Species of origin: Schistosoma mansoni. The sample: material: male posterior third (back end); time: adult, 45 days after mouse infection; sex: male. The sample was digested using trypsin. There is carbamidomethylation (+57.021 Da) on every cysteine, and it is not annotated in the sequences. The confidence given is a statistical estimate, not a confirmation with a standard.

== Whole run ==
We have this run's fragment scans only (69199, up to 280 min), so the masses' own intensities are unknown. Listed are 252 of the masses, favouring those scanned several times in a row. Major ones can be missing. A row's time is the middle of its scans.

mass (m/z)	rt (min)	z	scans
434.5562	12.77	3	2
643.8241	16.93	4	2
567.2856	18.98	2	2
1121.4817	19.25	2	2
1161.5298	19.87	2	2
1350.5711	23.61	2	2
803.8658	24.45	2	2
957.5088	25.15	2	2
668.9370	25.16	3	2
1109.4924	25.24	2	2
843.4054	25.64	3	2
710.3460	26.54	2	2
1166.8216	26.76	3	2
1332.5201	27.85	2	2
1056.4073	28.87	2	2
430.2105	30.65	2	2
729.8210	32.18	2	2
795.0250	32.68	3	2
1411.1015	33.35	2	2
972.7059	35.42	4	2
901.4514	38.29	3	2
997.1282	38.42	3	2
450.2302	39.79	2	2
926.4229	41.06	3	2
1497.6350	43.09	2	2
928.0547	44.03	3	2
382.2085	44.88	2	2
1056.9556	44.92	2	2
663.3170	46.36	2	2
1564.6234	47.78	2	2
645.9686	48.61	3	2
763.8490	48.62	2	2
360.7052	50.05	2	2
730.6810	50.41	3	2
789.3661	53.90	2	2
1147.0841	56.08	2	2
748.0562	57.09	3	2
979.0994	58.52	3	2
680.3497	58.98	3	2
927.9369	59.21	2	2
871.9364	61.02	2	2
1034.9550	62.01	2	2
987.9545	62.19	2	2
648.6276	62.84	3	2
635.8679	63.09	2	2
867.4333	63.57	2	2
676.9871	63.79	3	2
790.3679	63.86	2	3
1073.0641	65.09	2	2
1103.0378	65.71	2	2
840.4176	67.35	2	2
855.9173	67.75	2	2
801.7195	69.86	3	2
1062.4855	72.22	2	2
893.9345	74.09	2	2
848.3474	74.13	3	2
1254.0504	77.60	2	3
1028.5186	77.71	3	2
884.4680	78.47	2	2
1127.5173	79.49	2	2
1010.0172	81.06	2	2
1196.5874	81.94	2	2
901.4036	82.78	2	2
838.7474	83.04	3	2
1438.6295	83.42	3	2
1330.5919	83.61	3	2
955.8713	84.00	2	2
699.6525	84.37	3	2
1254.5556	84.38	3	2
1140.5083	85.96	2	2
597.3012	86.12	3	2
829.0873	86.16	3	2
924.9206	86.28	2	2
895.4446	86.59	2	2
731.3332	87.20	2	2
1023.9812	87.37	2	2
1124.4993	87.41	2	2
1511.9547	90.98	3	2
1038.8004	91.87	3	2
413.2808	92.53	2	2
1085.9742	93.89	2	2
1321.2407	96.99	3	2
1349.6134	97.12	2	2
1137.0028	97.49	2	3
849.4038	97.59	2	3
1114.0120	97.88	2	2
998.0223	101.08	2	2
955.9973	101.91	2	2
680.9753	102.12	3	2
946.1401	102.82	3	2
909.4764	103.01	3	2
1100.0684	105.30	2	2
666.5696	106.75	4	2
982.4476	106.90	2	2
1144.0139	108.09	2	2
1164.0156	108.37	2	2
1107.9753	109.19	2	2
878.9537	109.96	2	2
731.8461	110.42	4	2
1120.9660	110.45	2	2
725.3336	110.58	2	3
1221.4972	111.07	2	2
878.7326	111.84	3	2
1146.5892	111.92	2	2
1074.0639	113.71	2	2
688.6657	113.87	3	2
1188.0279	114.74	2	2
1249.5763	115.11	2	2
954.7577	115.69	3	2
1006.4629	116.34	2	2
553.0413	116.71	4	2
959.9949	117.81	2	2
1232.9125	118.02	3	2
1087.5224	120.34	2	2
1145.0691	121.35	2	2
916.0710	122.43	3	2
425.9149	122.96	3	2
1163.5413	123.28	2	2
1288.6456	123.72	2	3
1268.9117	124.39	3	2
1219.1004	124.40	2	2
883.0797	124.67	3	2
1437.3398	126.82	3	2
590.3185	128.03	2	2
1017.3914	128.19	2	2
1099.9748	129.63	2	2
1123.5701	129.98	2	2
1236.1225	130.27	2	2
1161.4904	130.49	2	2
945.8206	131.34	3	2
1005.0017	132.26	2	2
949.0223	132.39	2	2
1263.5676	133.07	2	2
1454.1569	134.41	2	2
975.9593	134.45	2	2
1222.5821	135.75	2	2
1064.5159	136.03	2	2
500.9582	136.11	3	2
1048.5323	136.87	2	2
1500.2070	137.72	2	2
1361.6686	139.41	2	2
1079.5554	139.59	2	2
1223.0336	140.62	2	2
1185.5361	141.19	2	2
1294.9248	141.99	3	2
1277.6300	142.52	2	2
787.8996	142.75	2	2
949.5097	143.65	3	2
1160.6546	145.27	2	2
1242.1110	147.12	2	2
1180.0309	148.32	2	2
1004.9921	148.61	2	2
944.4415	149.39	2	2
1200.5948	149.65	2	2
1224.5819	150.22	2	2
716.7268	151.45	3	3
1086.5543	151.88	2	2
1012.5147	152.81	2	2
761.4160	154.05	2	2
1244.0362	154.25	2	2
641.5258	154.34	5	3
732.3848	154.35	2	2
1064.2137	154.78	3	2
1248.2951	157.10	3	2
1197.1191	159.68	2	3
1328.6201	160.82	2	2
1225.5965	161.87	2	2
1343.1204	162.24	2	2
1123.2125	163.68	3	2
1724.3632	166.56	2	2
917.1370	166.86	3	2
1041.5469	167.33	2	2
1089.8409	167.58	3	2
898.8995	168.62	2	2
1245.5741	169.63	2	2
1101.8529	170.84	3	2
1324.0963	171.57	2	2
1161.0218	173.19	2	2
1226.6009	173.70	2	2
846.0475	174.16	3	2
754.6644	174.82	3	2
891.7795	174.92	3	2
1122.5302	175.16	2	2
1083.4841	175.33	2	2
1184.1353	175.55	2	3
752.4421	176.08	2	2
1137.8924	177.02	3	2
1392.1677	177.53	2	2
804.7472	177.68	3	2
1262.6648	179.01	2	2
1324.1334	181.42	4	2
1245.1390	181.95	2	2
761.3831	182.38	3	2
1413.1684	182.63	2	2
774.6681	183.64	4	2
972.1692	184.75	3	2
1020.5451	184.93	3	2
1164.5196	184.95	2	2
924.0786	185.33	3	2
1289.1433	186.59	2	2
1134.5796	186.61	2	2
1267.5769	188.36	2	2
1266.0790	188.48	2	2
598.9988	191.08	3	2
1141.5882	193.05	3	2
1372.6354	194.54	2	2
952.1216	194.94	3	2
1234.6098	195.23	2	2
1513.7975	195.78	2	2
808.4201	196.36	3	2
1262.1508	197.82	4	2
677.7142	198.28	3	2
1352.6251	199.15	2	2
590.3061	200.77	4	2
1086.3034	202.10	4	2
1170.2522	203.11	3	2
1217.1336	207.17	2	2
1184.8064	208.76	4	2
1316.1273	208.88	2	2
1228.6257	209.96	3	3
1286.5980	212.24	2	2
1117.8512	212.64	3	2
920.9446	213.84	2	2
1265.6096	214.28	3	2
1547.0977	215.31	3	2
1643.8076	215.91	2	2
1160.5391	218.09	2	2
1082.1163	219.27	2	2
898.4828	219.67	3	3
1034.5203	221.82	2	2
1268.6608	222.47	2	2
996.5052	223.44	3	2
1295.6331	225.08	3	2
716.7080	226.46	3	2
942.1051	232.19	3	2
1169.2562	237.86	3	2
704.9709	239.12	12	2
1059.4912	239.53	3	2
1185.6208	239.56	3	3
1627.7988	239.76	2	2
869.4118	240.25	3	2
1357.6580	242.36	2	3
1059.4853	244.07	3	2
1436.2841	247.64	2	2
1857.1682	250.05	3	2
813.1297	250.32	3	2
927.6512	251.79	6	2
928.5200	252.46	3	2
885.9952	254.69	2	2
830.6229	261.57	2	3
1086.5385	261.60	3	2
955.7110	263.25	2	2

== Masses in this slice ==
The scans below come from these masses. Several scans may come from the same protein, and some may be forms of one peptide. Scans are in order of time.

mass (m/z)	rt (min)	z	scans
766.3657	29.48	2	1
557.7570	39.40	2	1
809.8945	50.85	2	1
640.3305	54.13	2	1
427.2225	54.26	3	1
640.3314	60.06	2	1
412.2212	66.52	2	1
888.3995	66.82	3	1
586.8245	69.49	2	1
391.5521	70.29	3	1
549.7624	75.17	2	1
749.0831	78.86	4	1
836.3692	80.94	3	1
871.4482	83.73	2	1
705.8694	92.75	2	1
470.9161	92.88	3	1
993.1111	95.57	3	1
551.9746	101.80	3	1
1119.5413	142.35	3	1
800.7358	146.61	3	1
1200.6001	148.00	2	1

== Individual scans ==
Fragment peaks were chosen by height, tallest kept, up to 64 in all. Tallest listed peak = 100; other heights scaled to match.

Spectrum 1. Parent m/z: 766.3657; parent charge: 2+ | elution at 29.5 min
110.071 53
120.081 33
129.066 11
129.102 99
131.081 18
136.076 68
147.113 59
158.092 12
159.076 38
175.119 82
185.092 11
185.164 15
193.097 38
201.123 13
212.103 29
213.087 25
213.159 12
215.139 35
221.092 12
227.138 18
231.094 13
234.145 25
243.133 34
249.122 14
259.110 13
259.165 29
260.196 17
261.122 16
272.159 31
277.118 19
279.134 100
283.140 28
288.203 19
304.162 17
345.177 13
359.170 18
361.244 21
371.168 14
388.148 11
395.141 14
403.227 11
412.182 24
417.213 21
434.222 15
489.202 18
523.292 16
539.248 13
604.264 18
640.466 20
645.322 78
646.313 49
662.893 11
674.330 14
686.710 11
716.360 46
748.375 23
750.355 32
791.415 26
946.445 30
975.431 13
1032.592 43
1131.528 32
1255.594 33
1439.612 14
Call: SALEGQTEAPNAESK - confident, 99%
Ions assigned: 129.102 y1-H2O+ | 645.322 y6+ | 147.113 y1+ | 716.360 y7+ | 159.076 b2+ | 1131.528 y11+ | 272.159 b3+ | 946.445 y9+ | 283.140 int. APN | 234.145 y2+ | 412.182 int. EAPN | 131.081 a2+ | 434.222 y4+ | 345.177 y3-H2O+

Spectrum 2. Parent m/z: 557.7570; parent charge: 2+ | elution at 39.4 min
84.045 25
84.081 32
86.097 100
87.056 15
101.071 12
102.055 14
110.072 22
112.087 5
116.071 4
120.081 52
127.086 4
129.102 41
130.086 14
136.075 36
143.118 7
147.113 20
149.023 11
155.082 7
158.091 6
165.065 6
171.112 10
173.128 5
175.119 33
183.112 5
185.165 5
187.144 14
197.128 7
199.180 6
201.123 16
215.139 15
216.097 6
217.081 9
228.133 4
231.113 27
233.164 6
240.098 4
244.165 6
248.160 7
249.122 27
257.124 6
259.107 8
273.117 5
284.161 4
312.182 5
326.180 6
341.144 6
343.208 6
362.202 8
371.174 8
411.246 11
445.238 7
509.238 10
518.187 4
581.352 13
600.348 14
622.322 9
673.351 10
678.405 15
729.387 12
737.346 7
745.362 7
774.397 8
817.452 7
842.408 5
Call: EFTDLM[Oxidation]NTK - confident, 99%
Ions assigned: 86.097 Imm-L/I | 120.081 Imm-F | 129.102 y1-H2O+ | 84.081 Imm-K-NH3 | 249.122 a2+ | 84.045 Imm-E-H2O | 147.113 y1+ | 87.056 Imm-N | 102.055 a1+ | 130.086 y1-NH3+ | 509.238 y4+ | 673.351 y6-CH4SO+ | 622.322 y5+ | 362.202 y3+ | 774.397 y7-CH4SO+ | 259.107 b2-H2O+ | 445.238 y4-CH4SO+ | 737.346 y6+ | 248.160 y2+

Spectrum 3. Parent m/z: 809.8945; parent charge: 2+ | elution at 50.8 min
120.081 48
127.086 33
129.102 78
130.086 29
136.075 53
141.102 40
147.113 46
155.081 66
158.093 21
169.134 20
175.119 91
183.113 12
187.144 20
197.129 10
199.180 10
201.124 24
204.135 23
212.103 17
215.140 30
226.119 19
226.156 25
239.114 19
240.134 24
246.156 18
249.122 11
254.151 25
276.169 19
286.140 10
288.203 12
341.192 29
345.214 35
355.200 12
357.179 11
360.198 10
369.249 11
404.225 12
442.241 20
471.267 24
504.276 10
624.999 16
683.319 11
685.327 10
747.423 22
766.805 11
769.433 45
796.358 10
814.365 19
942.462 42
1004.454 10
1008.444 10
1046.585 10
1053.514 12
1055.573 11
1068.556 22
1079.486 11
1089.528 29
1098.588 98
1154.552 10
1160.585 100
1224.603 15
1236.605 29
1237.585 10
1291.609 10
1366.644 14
Call: GPVEFFKEQDTHGK - confident, 99%
Ions assigned: 129.102 y1-H2O+ | 155.081 b2+ | 120.081 Imm-F | 147.113 y1+ | 942.462 y8+ | 127.086 a2+ | 1236.605 y10+ | 1089.528 y9+ | 341.192 y3+ | 130.086 y1-NH3+ | 254.151 b3+ | 226.156 a3+ | 204.135 y2+ | 442.241 y4+ | 814.365 y7+ | 683.319 y11++ | 796.358 y7-H2O+ | 685.327 y6+

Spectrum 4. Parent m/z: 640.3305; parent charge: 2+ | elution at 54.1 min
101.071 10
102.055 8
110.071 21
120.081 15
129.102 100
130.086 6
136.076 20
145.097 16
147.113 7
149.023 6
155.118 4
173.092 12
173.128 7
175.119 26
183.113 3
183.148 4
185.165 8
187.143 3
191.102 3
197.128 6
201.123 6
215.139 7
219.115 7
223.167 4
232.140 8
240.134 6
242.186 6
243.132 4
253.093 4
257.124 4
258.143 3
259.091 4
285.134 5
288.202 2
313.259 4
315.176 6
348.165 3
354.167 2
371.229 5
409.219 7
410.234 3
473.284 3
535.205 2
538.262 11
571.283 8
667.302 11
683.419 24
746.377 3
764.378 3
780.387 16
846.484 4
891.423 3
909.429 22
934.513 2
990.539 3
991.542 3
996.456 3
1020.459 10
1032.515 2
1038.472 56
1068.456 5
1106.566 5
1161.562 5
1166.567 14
Call: LKEELEESFR - confident, 99%
Ions assigned: 1038.472 y8+ | 175.119 y1+ | 909.429 y7+ | 780.387 y6+ | 120.081 Imm-F | 1166.567 y9+ | 667.302 y5+ | 538.262 y4+ | 1020.459 y8-H2O+ | 102.055 Imm-E | 409.219 y3+ | 242.186 b2+ | 371.229 b3+ | 891.423 y7-H2O+

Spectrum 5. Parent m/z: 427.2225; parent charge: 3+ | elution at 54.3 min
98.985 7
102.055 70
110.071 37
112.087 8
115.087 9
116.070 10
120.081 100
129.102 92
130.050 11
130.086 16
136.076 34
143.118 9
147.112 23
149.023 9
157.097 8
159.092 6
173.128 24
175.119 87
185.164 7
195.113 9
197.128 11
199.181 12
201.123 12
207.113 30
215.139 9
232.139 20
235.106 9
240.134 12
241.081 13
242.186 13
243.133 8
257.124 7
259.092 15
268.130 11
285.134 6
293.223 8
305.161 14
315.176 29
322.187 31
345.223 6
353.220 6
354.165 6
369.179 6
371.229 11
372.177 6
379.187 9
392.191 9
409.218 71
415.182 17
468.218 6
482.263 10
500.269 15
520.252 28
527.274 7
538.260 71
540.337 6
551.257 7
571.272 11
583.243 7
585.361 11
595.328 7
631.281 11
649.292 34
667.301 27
The same neutral mass as scan 4, at another charge and at about the same time. Shared peaks include scan 4's b2+, b3+, y1+, y3+, y4+ and y5+.
Call: LKEELEESFR - confident, 99%
Ions assigned: 120.081 Imm-F | 175.119 y1+ | 409.218 y3+ | 538.260 y4+ | 102.055 Imm-E | 649.292 y5-H2O+ | 322.187 y2+ | 207.113 int. SF-CO | 520.252 y4-H2O+ | 667.301 y5+ | 500.269 b4+ | 259.092 int. EE | 305.161 y2-NH3+ | 242.186 b2+ | 241.081 int. EE-H2O | 371.229 b3+ | 482.263 b4-H2O+ | 235.106 int. SF | 392.191 y3-NH3+ | 215.139 int. EL-CO | 112.087 Imm-R-NH3 | 243.133 int. EL | 353.220 b3-H2O+ | 372.177 int. EEL | 354.165 int. EEL-H2O

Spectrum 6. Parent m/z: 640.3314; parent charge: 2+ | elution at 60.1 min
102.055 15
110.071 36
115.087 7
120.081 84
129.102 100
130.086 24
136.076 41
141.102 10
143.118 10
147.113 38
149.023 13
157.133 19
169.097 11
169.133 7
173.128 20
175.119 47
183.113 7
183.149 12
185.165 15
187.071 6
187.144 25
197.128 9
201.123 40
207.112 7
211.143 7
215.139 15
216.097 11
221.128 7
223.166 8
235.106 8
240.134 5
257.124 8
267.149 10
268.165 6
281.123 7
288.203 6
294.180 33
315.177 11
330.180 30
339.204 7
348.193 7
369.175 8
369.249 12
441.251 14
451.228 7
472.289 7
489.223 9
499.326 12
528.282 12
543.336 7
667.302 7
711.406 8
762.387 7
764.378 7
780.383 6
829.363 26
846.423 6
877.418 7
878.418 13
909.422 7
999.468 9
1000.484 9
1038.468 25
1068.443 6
The same precursor as scan 4, but 6 min later. The peaks in common include that scan's y1+, y5+, y6+, y7+ and y8+.
Call: LKEELEESFR - probable, 95%
Ions assigned: 120.081 Imm-F | 175.119 y1+ | 1038.468 y8+ | 102.055 Imm-E | 667.302 y5+ | 762.387 y6-H2O+ | 909.422 y7+ | 780.383 y6+

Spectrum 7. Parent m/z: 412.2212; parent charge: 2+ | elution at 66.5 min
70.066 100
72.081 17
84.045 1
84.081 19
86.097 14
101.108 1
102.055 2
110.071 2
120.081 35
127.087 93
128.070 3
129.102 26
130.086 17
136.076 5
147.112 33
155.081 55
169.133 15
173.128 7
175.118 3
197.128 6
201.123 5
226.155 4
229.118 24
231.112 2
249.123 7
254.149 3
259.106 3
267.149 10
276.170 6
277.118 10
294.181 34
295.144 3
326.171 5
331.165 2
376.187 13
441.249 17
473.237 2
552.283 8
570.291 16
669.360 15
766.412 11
Against scan 3, this peptide measures about 795.35 Da lighter. Shared peaks include that scan's b2+, b3+ and y1+. Moved by the same mass: that scan's y9+ to 294.181 (y2+ here), y10+ to 441.249 (y3+ here).
Call: GPVEFFK - confident, 99%
Ions assigned: 70.066 Imm-P | 127.087 a2+ | 155.081 b2+ | 120.081 Imm-F | 294.181 y2+ | 147.112 y1+ | 129.102 y1-H2O+ | 229.118 int. VE | 84.081 Imm-K-NH3 | 130.086 y1-NH3+ | 72.081 Imm-V | 441.249 y3+ | 570.291 y4+ | 169.133 int. PV-CO | 669.360 y5+ | 376.187 int. VEF | 766.412 y6+ | 277.118 int. EF | 267.149 int. FF-CO | 552.283 y4-H2O+ | 249.123 int. EF-CO | 276.170 y2-H2O+ | 197.128 int. PV | 201.123 int. VE-CO | 326.171 int. PVE | 226.155 a3+ | 254.149 b3+ | 295.144 int. FF | 259.106 int. EF-H2O | 473.237 int. PVEF | 102.055 Imm-E | 101.108 Imm-K | 84.045 Imm-E-H2O

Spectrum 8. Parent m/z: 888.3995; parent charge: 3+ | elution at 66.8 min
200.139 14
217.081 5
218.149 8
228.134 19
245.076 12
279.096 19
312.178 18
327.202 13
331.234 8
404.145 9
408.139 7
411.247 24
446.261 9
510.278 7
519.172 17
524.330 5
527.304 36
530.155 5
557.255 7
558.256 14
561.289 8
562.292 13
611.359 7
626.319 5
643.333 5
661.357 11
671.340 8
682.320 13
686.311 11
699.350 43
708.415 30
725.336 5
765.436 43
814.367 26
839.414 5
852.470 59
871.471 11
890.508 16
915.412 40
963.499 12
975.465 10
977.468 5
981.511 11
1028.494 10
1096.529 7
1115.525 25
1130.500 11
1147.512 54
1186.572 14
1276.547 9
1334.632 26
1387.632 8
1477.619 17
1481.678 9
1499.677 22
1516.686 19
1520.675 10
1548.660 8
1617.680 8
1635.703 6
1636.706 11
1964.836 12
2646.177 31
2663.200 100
Call: RRVDGDFEGDESNASLTGASYSSSR - probable, 90%
Ions assigned: 1147.512 b10+ | 699.350 b6+ | 915.412 y9+ | 527.304 b4+ | 814.367 y8+ | 1115.525 y11+ | 1499.677 y15-NH3+ | 1516.686 y15+ | 1477.619 b13+ | 1186.572 y12+ | 682.320 b6-NH3+ | 1964.836 y19+ | 1130.500 b10-NH3+ | 686.311 y6+ | 1636.706 b15+ iso1 | 1028.494 y10+ | 975.465 b8+ | 1520.675 a14+ | 1276.547 b11+ | 1387.632 y14+ | 1548.660 b14+ | 1617.680 b15-H2O+ | 510.278 b4-NH3+ | 1635.703 b15+

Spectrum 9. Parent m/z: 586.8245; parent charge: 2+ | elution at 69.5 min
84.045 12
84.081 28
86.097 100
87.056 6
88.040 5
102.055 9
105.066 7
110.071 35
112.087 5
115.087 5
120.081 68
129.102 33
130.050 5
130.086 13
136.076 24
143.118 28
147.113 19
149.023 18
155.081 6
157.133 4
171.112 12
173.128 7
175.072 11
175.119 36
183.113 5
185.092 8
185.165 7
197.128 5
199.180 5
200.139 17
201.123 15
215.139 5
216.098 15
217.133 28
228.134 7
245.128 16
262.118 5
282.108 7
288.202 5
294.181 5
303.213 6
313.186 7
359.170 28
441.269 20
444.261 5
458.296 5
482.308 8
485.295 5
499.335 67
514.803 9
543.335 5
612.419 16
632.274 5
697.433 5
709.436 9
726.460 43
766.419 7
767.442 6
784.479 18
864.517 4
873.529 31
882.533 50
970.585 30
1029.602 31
Call: DSPFNIPVKR - confident, 99%
Ions assigned: 86.097 Imm-L/I | 120.081 Imm-F | 499.335 y4+ | 726.460 y6+ | 175.119 y1+ | 873.529 y7+ | 970.585 y8+ | 84.081 Imm-K-NH3 | 359.170 int. PFN | 217.133 int. PF-CO | 200.139 int. NI-CO | 612.419 y5+ | 245.128 int. PF | 175.072 a2+ | 709.436 y6-NH3+ | 185.092 int. SP | 482.308 y4-NH3+ | 282.108 b3-H2O+ | 228.134 int. NI | 303.213 y2+ | 87.056 Imm-N | 112.087 Imm-R-NH3 | 262.118 int. FN | 88.040 a1+ | 197.128 int. PV

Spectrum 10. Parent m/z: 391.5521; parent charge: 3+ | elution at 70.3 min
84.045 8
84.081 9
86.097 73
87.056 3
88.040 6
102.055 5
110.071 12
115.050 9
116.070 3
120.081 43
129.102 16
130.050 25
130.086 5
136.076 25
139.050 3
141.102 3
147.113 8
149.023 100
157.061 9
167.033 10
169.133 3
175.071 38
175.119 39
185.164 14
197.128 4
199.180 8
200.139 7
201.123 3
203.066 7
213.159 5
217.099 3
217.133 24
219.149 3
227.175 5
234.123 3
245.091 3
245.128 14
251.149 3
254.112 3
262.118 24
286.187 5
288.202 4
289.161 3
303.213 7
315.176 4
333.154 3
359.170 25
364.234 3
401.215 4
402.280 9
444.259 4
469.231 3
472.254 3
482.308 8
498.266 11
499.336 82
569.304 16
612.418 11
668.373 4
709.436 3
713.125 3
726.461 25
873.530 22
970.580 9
Same neutral mass as scan 9, at another charge. Shared peaks include that scan's y1+, y2+, y4+, y5+, y6+, y7+ and y8+.
Call: DSPFNIPVKR - confident, 99%
Ions assigned: 499.336 y4+ | 86.097 Imm-L/I | 120.081 Imm-F | 175.119 y1+ | 175.071 a2+ | 359.170 int. PFN | 726.461 y6+ | 217.133 int. PF-CO | 262.118 int. FN | 873.530 y7+ | 569.304 int. PFNIP | 245.128 int. PF | 612.418 y5+ | 84.081 Imm-K-NH3 | 970.580 y8+ | 402.280 y3+ | 482.308 y4-NH3+ | 203.066 b2+ | 303.213 y2+ | 88.040 a1+ | 286.187 y2-NH3+ | 197.128 int. PV | 668.373 int. PFNIPV | 709.436 y6-NH3+ | 87.056 Imm-N | 169.133 int. PV-CO | 472.254 int. PFNI | 234.123 int. FN-CO

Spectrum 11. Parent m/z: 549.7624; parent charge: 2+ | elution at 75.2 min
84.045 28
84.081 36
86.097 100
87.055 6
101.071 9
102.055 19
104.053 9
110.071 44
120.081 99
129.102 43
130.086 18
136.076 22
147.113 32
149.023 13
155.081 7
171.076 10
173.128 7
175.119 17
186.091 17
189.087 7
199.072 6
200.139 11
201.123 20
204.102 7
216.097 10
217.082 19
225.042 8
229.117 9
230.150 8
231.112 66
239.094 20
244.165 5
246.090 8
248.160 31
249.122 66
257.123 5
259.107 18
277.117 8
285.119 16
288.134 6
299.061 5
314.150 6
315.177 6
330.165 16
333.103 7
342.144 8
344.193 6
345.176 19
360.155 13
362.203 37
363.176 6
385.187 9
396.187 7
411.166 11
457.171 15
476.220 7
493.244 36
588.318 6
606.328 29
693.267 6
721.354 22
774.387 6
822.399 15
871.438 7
Compared with scan 2, the neutral mass is about 15.99 Da lighter. Recurring here: scan 2's y1+, y2+ and y3+. Moved by the same mass: scan 2's y4+ to 493.244, y5+ to 606.328, y6+ to 721.354.
Call: EFTDLMNTK - confident, 99%
Ions assigned: 86.097 Imm-L/I | 120.081 Imm-F | 249.122 a2+ | 129.102 y1-H2O+ | 362.203 y3+ | 84.081 Imm-K-NH3 | 493.244 y4+ | 147.113 y1+ | 248.160 y2+ | 606.328 y5+ | 84.045 Imm-E-H2O | 721.354 y6+ | 201.123 int. DL-CO | 102.055 a1+ | 217.082 int. TD | 345.176 y3-NH3+ | 259.107 b2-H2O+ | 130.086 y1-NH3+ | 330.165 int. TDL | 822.399 y7+ | 360.155 b3-H2O+ | 216.097 int. NT | 229.117 int. DL | 104.053 Imm-M | 246.090 int. MN | 230.150 y2-H2O+ | 277.117 b2+ | 476.220 y4-NH3+ | 189.087 int. TD-CO | 344.193 y3-H2O+ | 199.072 int. TD-H2O | 87.055 Imm-N | 588.318 y5-H2O+

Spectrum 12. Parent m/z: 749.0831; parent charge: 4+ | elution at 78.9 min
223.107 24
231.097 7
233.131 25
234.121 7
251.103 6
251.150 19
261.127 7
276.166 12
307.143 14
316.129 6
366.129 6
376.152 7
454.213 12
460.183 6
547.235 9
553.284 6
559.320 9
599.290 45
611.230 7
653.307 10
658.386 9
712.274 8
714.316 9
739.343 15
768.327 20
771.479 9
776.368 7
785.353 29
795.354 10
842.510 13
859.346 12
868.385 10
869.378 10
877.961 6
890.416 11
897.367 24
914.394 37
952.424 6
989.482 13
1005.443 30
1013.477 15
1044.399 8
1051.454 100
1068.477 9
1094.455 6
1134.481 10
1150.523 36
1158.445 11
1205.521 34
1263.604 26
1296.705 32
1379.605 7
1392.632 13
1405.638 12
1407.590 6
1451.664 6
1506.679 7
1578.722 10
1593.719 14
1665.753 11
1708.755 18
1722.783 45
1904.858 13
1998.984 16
Call: IHNSSNDEM[Oxidation]NLGSWELVHEADGHETR - confident, 99%
Ions assigned: 1051.454 y9+ | 1722.783 y15+ | 599.290 y5+ | 914.394 y8+ | 1150.523 y10+ | 785.353 y7+ | 1263.604 y11+ | 897.367 b8+ | 768.327 b7+ | 251.150 b2+ | 276.166 y2+ | 1665.753 y14+ | 1158.445 b10+ | 1578.722 y13+ | 869.378 a8+ | 714.316 y6+ | 1044.399 b9+ | 376.152 b7-NH3++ | 261.127 b5-H2O++ | 231.097 int. ET | 460.183 int. GSWE | 316.129 int. WE

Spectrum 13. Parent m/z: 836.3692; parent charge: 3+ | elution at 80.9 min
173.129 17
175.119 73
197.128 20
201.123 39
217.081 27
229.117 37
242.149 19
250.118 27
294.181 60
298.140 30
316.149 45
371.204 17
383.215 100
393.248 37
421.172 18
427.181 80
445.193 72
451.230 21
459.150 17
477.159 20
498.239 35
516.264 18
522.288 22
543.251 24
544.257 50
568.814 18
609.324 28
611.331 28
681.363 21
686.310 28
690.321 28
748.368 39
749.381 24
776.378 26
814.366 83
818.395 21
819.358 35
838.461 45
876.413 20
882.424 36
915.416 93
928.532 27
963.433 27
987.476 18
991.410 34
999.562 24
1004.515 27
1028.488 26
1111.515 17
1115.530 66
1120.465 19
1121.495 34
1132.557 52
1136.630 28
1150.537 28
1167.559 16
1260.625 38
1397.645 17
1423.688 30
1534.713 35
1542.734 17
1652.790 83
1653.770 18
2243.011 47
Against scan 8, the neutral mass is about 156.09 Da lighter. Shared peaks include scan 8's y6+, y8+, y9+ and y11+. Shifted by that mass: that scan's b4+ to 371.204 (b3+ here), b6+ to 543.251 (b5+ here), b8+ to 819.358 (b7+ here), b10+ to 991.410 (b9+ here).
Call: RVDGDFEGDESNASLTGASYSSSR - confident, 99%
Ions assigned: 915.416 y9+ | 814.366 y8+ | 175.119 y1+ | 1115.530 y11+ | 819.358 b7+ | 991.410 b9+ | 686.310 y6+ | 690.321 b6+ | 543.251 b5+ | 371.204 b3+

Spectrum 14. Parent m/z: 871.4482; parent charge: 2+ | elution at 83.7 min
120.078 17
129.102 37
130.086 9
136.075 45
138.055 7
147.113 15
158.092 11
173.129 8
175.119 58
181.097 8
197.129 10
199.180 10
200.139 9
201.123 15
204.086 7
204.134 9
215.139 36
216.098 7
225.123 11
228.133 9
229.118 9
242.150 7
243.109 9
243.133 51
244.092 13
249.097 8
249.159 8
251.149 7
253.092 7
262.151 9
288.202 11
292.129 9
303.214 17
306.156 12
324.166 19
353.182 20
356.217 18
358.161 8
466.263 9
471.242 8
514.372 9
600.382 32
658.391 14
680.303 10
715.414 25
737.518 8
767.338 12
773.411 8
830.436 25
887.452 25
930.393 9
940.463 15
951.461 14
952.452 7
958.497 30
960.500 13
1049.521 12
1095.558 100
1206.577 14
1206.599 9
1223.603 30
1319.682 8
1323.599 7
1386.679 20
Call: ELIYQHQDDLQAIR - confident, 99%
Ions assigned: 1095.558 y9+ | 175.119 y1+ | 243.133 b2+ | 136.075 Imm-Y | 215.139 a2+ | 600.382 y5+ | 958.497 y8+ | 1223.603 y10+ | 830.436 y7+ | 715.414 y6+ | 1386.679 y11+ | 356.217 b3+ | 201.123 int. DL-CO | 1206.577 y10-NH3+ | 244.092 int. QD | 288.202 y2+ | 158.092 y1-NH3+ | 225.123 b2-H2O+ | 229.118 int. DL | 292.129 int. YQ | 471.242 y8-NH3++ | 242.150 int. LQ | 216.098 int. QD-CO

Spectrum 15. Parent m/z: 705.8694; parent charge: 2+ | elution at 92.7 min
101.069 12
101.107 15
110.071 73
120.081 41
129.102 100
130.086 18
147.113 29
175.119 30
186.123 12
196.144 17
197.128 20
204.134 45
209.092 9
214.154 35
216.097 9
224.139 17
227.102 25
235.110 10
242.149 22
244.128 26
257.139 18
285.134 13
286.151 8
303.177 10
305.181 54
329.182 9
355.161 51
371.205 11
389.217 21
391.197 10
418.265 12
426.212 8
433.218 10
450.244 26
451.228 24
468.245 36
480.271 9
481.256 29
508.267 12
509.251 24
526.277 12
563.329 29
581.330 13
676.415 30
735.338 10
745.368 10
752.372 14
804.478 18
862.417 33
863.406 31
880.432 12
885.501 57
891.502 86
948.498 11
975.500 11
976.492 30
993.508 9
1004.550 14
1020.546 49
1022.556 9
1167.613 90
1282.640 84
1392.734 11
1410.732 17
Call: KDFESQLLFQR - confident, 99%
Ions assigned: 1167.613 y9+ | 891.502 y7+ | 1282.640 y10+ | 1020.546 y8+ | 120.081 Imm-F | 676.415 y5+ | 175.119 y1+ | 563.329 y4+ | 481.256 b8++ | 450.244 y3+ | 244.128 b2+ | 227.102 b2-NH3+ | 804.478 y6+ | 1410.732 parent+ | 101.107 a1+ | 433.218 y3-NH3+ | 303.177 y2+ | 391.197 b3+ | 329.182 int. SQL | 286.151 y2-NH3+
Likely interfering peptide: QLFHPEQLITGK, 2+, precursor 705.89. Ions: 147.113 y1+ | 204.134 y2+ | 242.149 b2+ | 305.181 y3+ | 389.217 b3+ | 418.265 y4+ | 526.277 b4+ | 752.372 b6+ | 880.432 b7+ | 885.501 y8+ | 993.508 b8+ | 1022.556 y9+

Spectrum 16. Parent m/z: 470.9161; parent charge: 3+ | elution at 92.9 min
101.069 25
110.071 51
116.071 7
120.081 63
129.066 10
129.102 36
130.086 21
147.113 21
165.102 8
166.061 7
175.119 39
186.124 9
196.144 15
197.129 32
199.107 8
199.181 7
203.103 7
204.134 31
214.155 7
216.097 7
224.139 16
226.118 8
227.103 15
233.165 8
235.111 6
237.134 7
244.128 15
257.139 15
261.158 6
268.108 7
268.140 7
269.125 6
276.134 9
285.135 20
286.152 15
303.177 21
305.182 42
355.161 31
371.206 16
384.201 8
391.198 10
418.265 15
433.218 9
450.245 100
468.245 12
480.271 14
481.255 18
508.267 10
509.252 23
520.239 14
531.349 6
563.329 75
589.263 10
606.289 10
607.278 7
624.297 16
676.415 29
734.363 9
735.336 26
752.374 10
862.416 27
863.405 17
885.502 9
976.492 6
Same neutral mass as scan 15, at another charge and at about the same time. The peaks in common include that scan's b2+, b3+, b8++, y1+, y2+, y3+, y4+ and y5+.
Call: KDFESQLLFQR - confident, 99%
Ions assigned: 450.245 y3+ | 563.329 y4+ | 120.081 Imm-F | 175.119 y1+ | 676.415 y5+ | 735.336 b6+ | 101.069 Imm-Q | 303.177 y2+ | 481.255 b8++ | 244.128 b2+ | 227.103 b2-NH3+ | 286.152 y2-NH3+ | 520.239 b4+ | 589.263 b5-H2O+ | 391.198 b3+ | 276.134 int. FQ | 433.218 y3-NH3+ | 233.165 int. LF-CO | 226.118 b2-H2O+ | 607.278 b5+ | 216.097 int. SQ | 261.158 int. LF
Likely interfering peptide: QLFHPEQLITGK, 3+, precursor 470.92. Ions: 147.113 y1+ | 204.134 y2+ | 305.182 y3+ | 418.265 y4+ | 531.349 y5+ | 752.374 b6+ | 885.502 y8+

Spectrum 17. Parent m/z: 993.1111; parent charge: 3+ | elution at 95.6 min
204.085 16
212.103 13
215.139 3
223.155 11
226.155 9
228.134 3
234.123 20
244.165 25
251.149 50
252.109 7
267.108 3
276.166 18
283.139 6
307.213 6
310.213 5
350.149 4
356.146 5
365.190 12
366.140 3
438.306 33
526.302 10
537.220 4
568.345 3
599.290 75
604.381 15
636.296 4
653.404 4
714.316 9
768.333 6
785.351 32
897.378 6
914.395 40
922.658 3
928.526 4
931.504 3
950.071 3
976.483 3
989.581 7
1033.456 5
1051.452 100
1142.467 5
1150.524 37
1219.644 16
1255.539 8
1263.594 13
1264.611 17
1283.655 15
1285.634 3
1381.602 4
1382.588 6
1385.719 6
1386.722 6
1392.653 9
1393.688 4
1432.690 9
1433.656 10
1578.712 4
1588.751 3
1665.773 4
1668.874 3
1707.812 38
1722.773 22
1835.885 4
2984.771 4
Relative to scan 12, this peptide measures about 15.99 Da lighter. Recurring here: that scan's y7+, y8+, y9+, y10+, y11+, y13+, y14+ and y15+. Moved by the same mass: scan 12's b10+ to 1142.467.
Call: IHNSSNDEMNLGSWELVHEADGHETR - confident, 99%
Ions assigned: 1051.452 y9+ | 599.290 y5+ | 251.149 b2+ | 914.395 y8+ | 1150.524 y10+ | 785.351 y7+ | 1722.773 y15+ | 276.166 y2+ | 1263.594 y11+ | 365.190 b3+ | 223.155 a2+ | 714.316 y6+ | 1392.653 y12+ | 1255.539 b11+ | 252.109 int. HN | 768.333 b7+ | 1382.588 b13-NH3+ | 897.378 b8+ | 1033.456 y9-H2O+ | 1142.467 b10+ | 1835.885 y16+ | 1381.602 b13-H2O+ | 1665.773 y14+ | 1578.712 y13+ | 267.108 int. HE | 228.134 int. NL

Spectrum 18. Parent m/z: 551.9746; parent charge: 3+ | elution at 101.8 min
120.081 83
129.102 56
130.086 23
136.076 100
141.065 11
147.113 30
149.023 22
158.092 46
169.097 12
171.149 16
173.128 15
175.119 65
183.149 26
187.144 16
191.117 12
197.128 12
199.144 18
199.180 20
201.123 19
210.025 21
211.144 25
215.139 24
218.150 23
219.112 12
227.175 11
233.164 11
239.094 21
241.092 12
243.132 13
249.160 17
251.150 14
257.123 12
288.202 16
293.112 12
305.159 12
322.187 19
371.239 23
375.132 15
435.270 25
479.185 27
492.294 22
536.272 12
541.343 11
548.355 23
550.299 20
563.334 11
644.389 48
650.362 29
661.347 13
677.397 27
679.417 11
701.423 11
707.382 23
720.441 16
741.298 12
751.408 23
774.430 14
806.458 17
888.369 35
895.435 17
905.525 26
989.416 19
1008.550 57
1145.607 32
Call: NAPILHGSITSAGFLR - confident, 99%
Ions assigned: 120.081 Imm-F | 175.119 y1+ | 1008.550 y10+ | 158.092 a2+ | 1145.607 y11+ | 650.362 y6+ | 435.270 y3+ | 751.408 y7+ | 492.294 y4+ | 288.202 y2+ | 563.334 y5+

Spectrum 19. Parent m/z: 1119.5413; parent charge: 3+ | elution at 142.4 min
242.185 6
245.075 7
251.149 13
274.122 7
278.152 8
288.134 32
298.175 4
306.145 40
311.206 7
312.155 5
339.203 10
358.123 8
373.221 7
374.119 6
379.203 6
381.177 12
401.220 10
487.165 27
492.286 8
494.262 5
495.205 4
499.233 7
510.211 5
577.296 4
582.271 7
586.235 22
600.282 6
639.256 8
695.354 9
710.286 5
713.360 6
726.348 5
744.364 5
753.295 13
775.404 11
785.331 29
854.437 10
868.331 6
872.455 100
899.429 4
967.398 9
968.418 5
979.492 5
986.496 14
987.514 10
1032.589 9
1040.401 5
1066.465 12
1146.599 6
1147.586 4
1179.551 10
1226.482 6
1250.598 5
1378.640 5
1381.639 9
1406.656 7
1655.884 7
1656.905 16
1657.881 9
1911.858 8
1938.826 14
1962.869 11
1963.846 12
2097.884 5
Call: AFSLKPGAICTIWSQDAEGNSHNPPADLTMK - probable, 90%
Ions assigned: 872.455 y8+ | 306.145 b3+ | 288.134 b3-H2O+ | 986.496 y9+ | 381.177 int. PPAD | 775.404 y7+ | 854.437 y8-H2O+ | 339.203 int. PGAI | 401.220 b4-H2O+ | 1381.639 y13+ | 492.286 y4+ | 278.152 y2+ | 1911.858 y18+ | 499.233 int. PGAIC | 600.282 int. PGAICT | 379.203 y3+ | 1146.599 b11+ | 494.262 int. PPADL | 979.492 b18-H2O++

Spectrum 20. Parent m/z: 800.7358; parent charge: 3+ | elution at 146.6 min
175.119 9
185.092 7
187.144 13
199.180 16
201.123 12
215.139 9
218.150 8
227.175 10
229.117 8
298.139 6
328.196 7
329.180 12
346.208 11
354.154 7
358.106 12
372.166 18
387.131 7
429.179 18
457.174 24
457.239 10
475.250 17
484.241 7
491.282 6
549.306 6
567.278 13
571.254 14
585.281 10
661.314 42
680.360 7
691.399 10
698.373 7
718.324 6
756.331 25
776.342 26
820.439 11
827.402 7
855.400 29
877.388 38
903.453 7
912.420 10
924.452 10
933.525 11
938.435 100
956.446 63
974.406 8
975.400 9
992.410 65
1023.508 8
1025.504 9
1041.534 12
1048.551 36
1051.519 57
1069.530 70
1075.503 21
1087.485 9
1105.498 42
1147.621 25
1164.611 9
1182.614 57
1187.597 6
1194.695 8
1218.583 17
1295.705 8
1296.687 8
Call: SFHPGTEVTILLLDTDGEEQAK - confident, 99%
Ions assigned: 938.435 b9-H2O+ | 1069.530 b10+ | 992.410 y9+ | 956.446 b9+ | 1182.614 b11+ | 1051.519 b10-H2O+ | 661.314 y6+ | 1105.498 y10+ | 877.388 y8+ | 855.400 b8+ | 776.342 y7+ | 756.331 b7+ | 372.166 b3+ | 475.250 y4+ | 1218.583 y11+ | 199.180 int. IL-CO | 187.144 int. TI-CO | 201.123 y2-NH3+ | 329.180 y3-NH3+ | 1041.534 a10+ | 346.208 y3+ | 227.175 int. IL | 457.239 y4-H2O+ | 1164.611 b11-H2O+ | 1087.485 y10-H2O+ | 215.139 int. TI | 974.406 y9-H2O+ | 218.150 y2+ | 229.117 int. EV | 1295.705 b12+ | 354.154 b3-H2O+ | 328.196 y3-H2O+ | 827.402 a8+ | 484.241 int. PGTEV

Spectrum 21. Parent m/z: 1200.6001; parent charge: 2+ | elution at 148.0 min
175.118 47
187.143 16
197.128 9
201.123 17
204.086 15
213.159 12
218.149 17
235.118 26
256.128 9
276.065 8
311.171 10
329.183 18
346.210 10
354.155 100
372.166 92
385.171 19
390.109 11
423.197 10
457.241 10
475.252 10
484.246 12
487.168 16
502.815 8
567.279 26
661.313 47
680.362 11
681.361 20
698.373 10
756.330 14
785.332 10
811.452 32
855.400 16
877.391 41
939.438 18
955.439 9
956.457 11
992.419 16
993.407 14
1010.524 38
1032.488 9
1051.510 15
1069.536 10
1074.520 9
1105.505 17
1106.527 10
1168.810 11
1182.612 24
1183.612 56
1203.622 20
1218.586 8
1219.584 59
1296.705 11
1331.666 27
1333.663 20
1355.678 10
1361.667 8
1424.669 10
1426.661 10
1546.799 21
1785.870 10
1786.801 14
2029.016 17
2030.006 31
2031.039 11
Same neutral mass as scan 20, in a different charge state. The peaks in common include scan 20's y2+, y3+, y4+, y6+, y8+, y9+, y10+ and y11+.
Call: SFHPGTEVTILLLDTDGEEQAK - confident, 99%
Ions assigned: 354.155 b3-H2O+ | 372.166 b3+ | 661.313 y6+ | 877.391 y8+ | 2030.006 y19+ iso1 | 1331.666 y12+ | 235.118 int. HP | 1182.612 b11+ | 385.171 int. PGTE | 329.183 y3-NH3+ | 1105.505 y10+ | 2029.016 y19+ | 201.123 y2-NH3+ | 218.149 y2+ | 855.400 b8+ | 992.419 y9+ | 1051.510 b10-H2O+ | 756.330 b7+ | 956.457 b9+ | 1069.536 b10+ | 475.252 y4+ | 346.210 y3+ | 457.241 y4-H2O+ | 256.128 int. PGT | 1218.586 y11+

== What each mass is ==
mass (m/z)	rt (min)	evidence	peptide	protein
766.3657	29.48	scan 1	SALEGQTEAPNAESK	Ubiquitin carboxyl-terminal hydrolase (A0A3Q0KSJ1)
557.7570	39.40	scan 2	EFTDLM[Oxidation]NTK	LTD domain-containing protein (A0A5K4FFR4)
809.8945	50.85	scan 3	GPVEFFKEQDTHGK	LTD domain-containing protein (A0A5K4FFR4)
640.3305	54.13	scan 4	LKEELEESFR	LTD domain-containing protein (A0A5K4FFR4)
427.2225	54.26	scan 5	LKEELEESFR	LTD domain-containing protein (A0A5K4FFR4)
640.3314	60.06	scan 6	LKEELEESFR	LTD domain-containing protein (A0A5K4FFR4)
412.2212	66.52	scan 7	GPVEFFK	LTD domain-containing protein (A0A5K4FFR4)
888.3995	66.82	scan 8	RRVDGDFEGDESNASLTGASYSSSR	LTD domain-containing protein (A0A5K4FFR4)
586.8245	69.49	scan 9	DSPFNIPVKR	LTD domain-containing protein (A0A5K4FFR4)
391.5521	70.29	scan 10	DSPFNIPVKR	LTD domain-containing protein (A0A5K4FFR4)
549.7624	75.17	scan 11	EFTDLMNTK	LTD domain-containing protein (A0A5K4FFR4)
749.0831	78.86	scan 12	IHNSSNDEM[Oxidation]NLGSWELVHEADGHETR	LTD domain-containing protein (A0A5K4FFR4)
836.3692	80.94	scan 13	RVDGDFEGDESNASLTGASYSSSR	LTD domain-containing protein (A0A5K4FFR4)
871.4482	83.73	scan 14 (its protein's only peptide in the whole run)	ELIYQHQDDLQAIR	SB domain-containing protein (A0A5K4FBD2) (rests on one peptide)
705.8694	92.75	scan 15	KDFESQLLFQR	LTD domain-containing protein (A0A5K4FFR4)
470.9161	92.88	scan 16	KDFESQLLFQR	LTD domain-containing protein (A0A5K4FFR4)
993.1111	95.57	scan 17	IHNSSNDEMNLGSWELVHEADGHETR	LTD domain-containing protein (A0A5K4FFR4)
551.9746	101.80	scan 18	NAPILHGSITSAGFLR	Ubiquitin carboxyl-terminal hydrolase (A0A3Q0KSJ1)
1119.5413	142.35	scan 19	AFSLKPGAICTIWSQDAEGNSHNPPADLTMK	LTD domain-containing protein (A0A5K4FFR4)
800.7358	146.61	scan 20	SFHPGTEVTILLLDTDGEEQAK	LTD domain-containing protein (A0A5K4FFR4)
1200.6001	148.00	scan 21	SFHPGTEVTILLLDTDGEEQAK	LTD domain-containing protein (A0A5K4FFR4)

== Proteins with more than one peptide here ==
- Scans 1 and 18: 2 peptides of Ubiquitin carboxyl-terminal hydrolase (A0A3Q0KSJ1). These scans cover residues 125-139 and 162-177 of its 206 residues.
- Scans 2, 3, 4, 5, 6, 7, 8, 9, 10, 11, 12, 13, 15, 16, 17, 19, 20 and 21: 11 peptides of LTD domain-containing protein (A0A5K4FFR4). These scans cover residues 351-361, 367-385, 414-448, 461-474, 478-503, 509-539 and 542-563 of its 593 residues.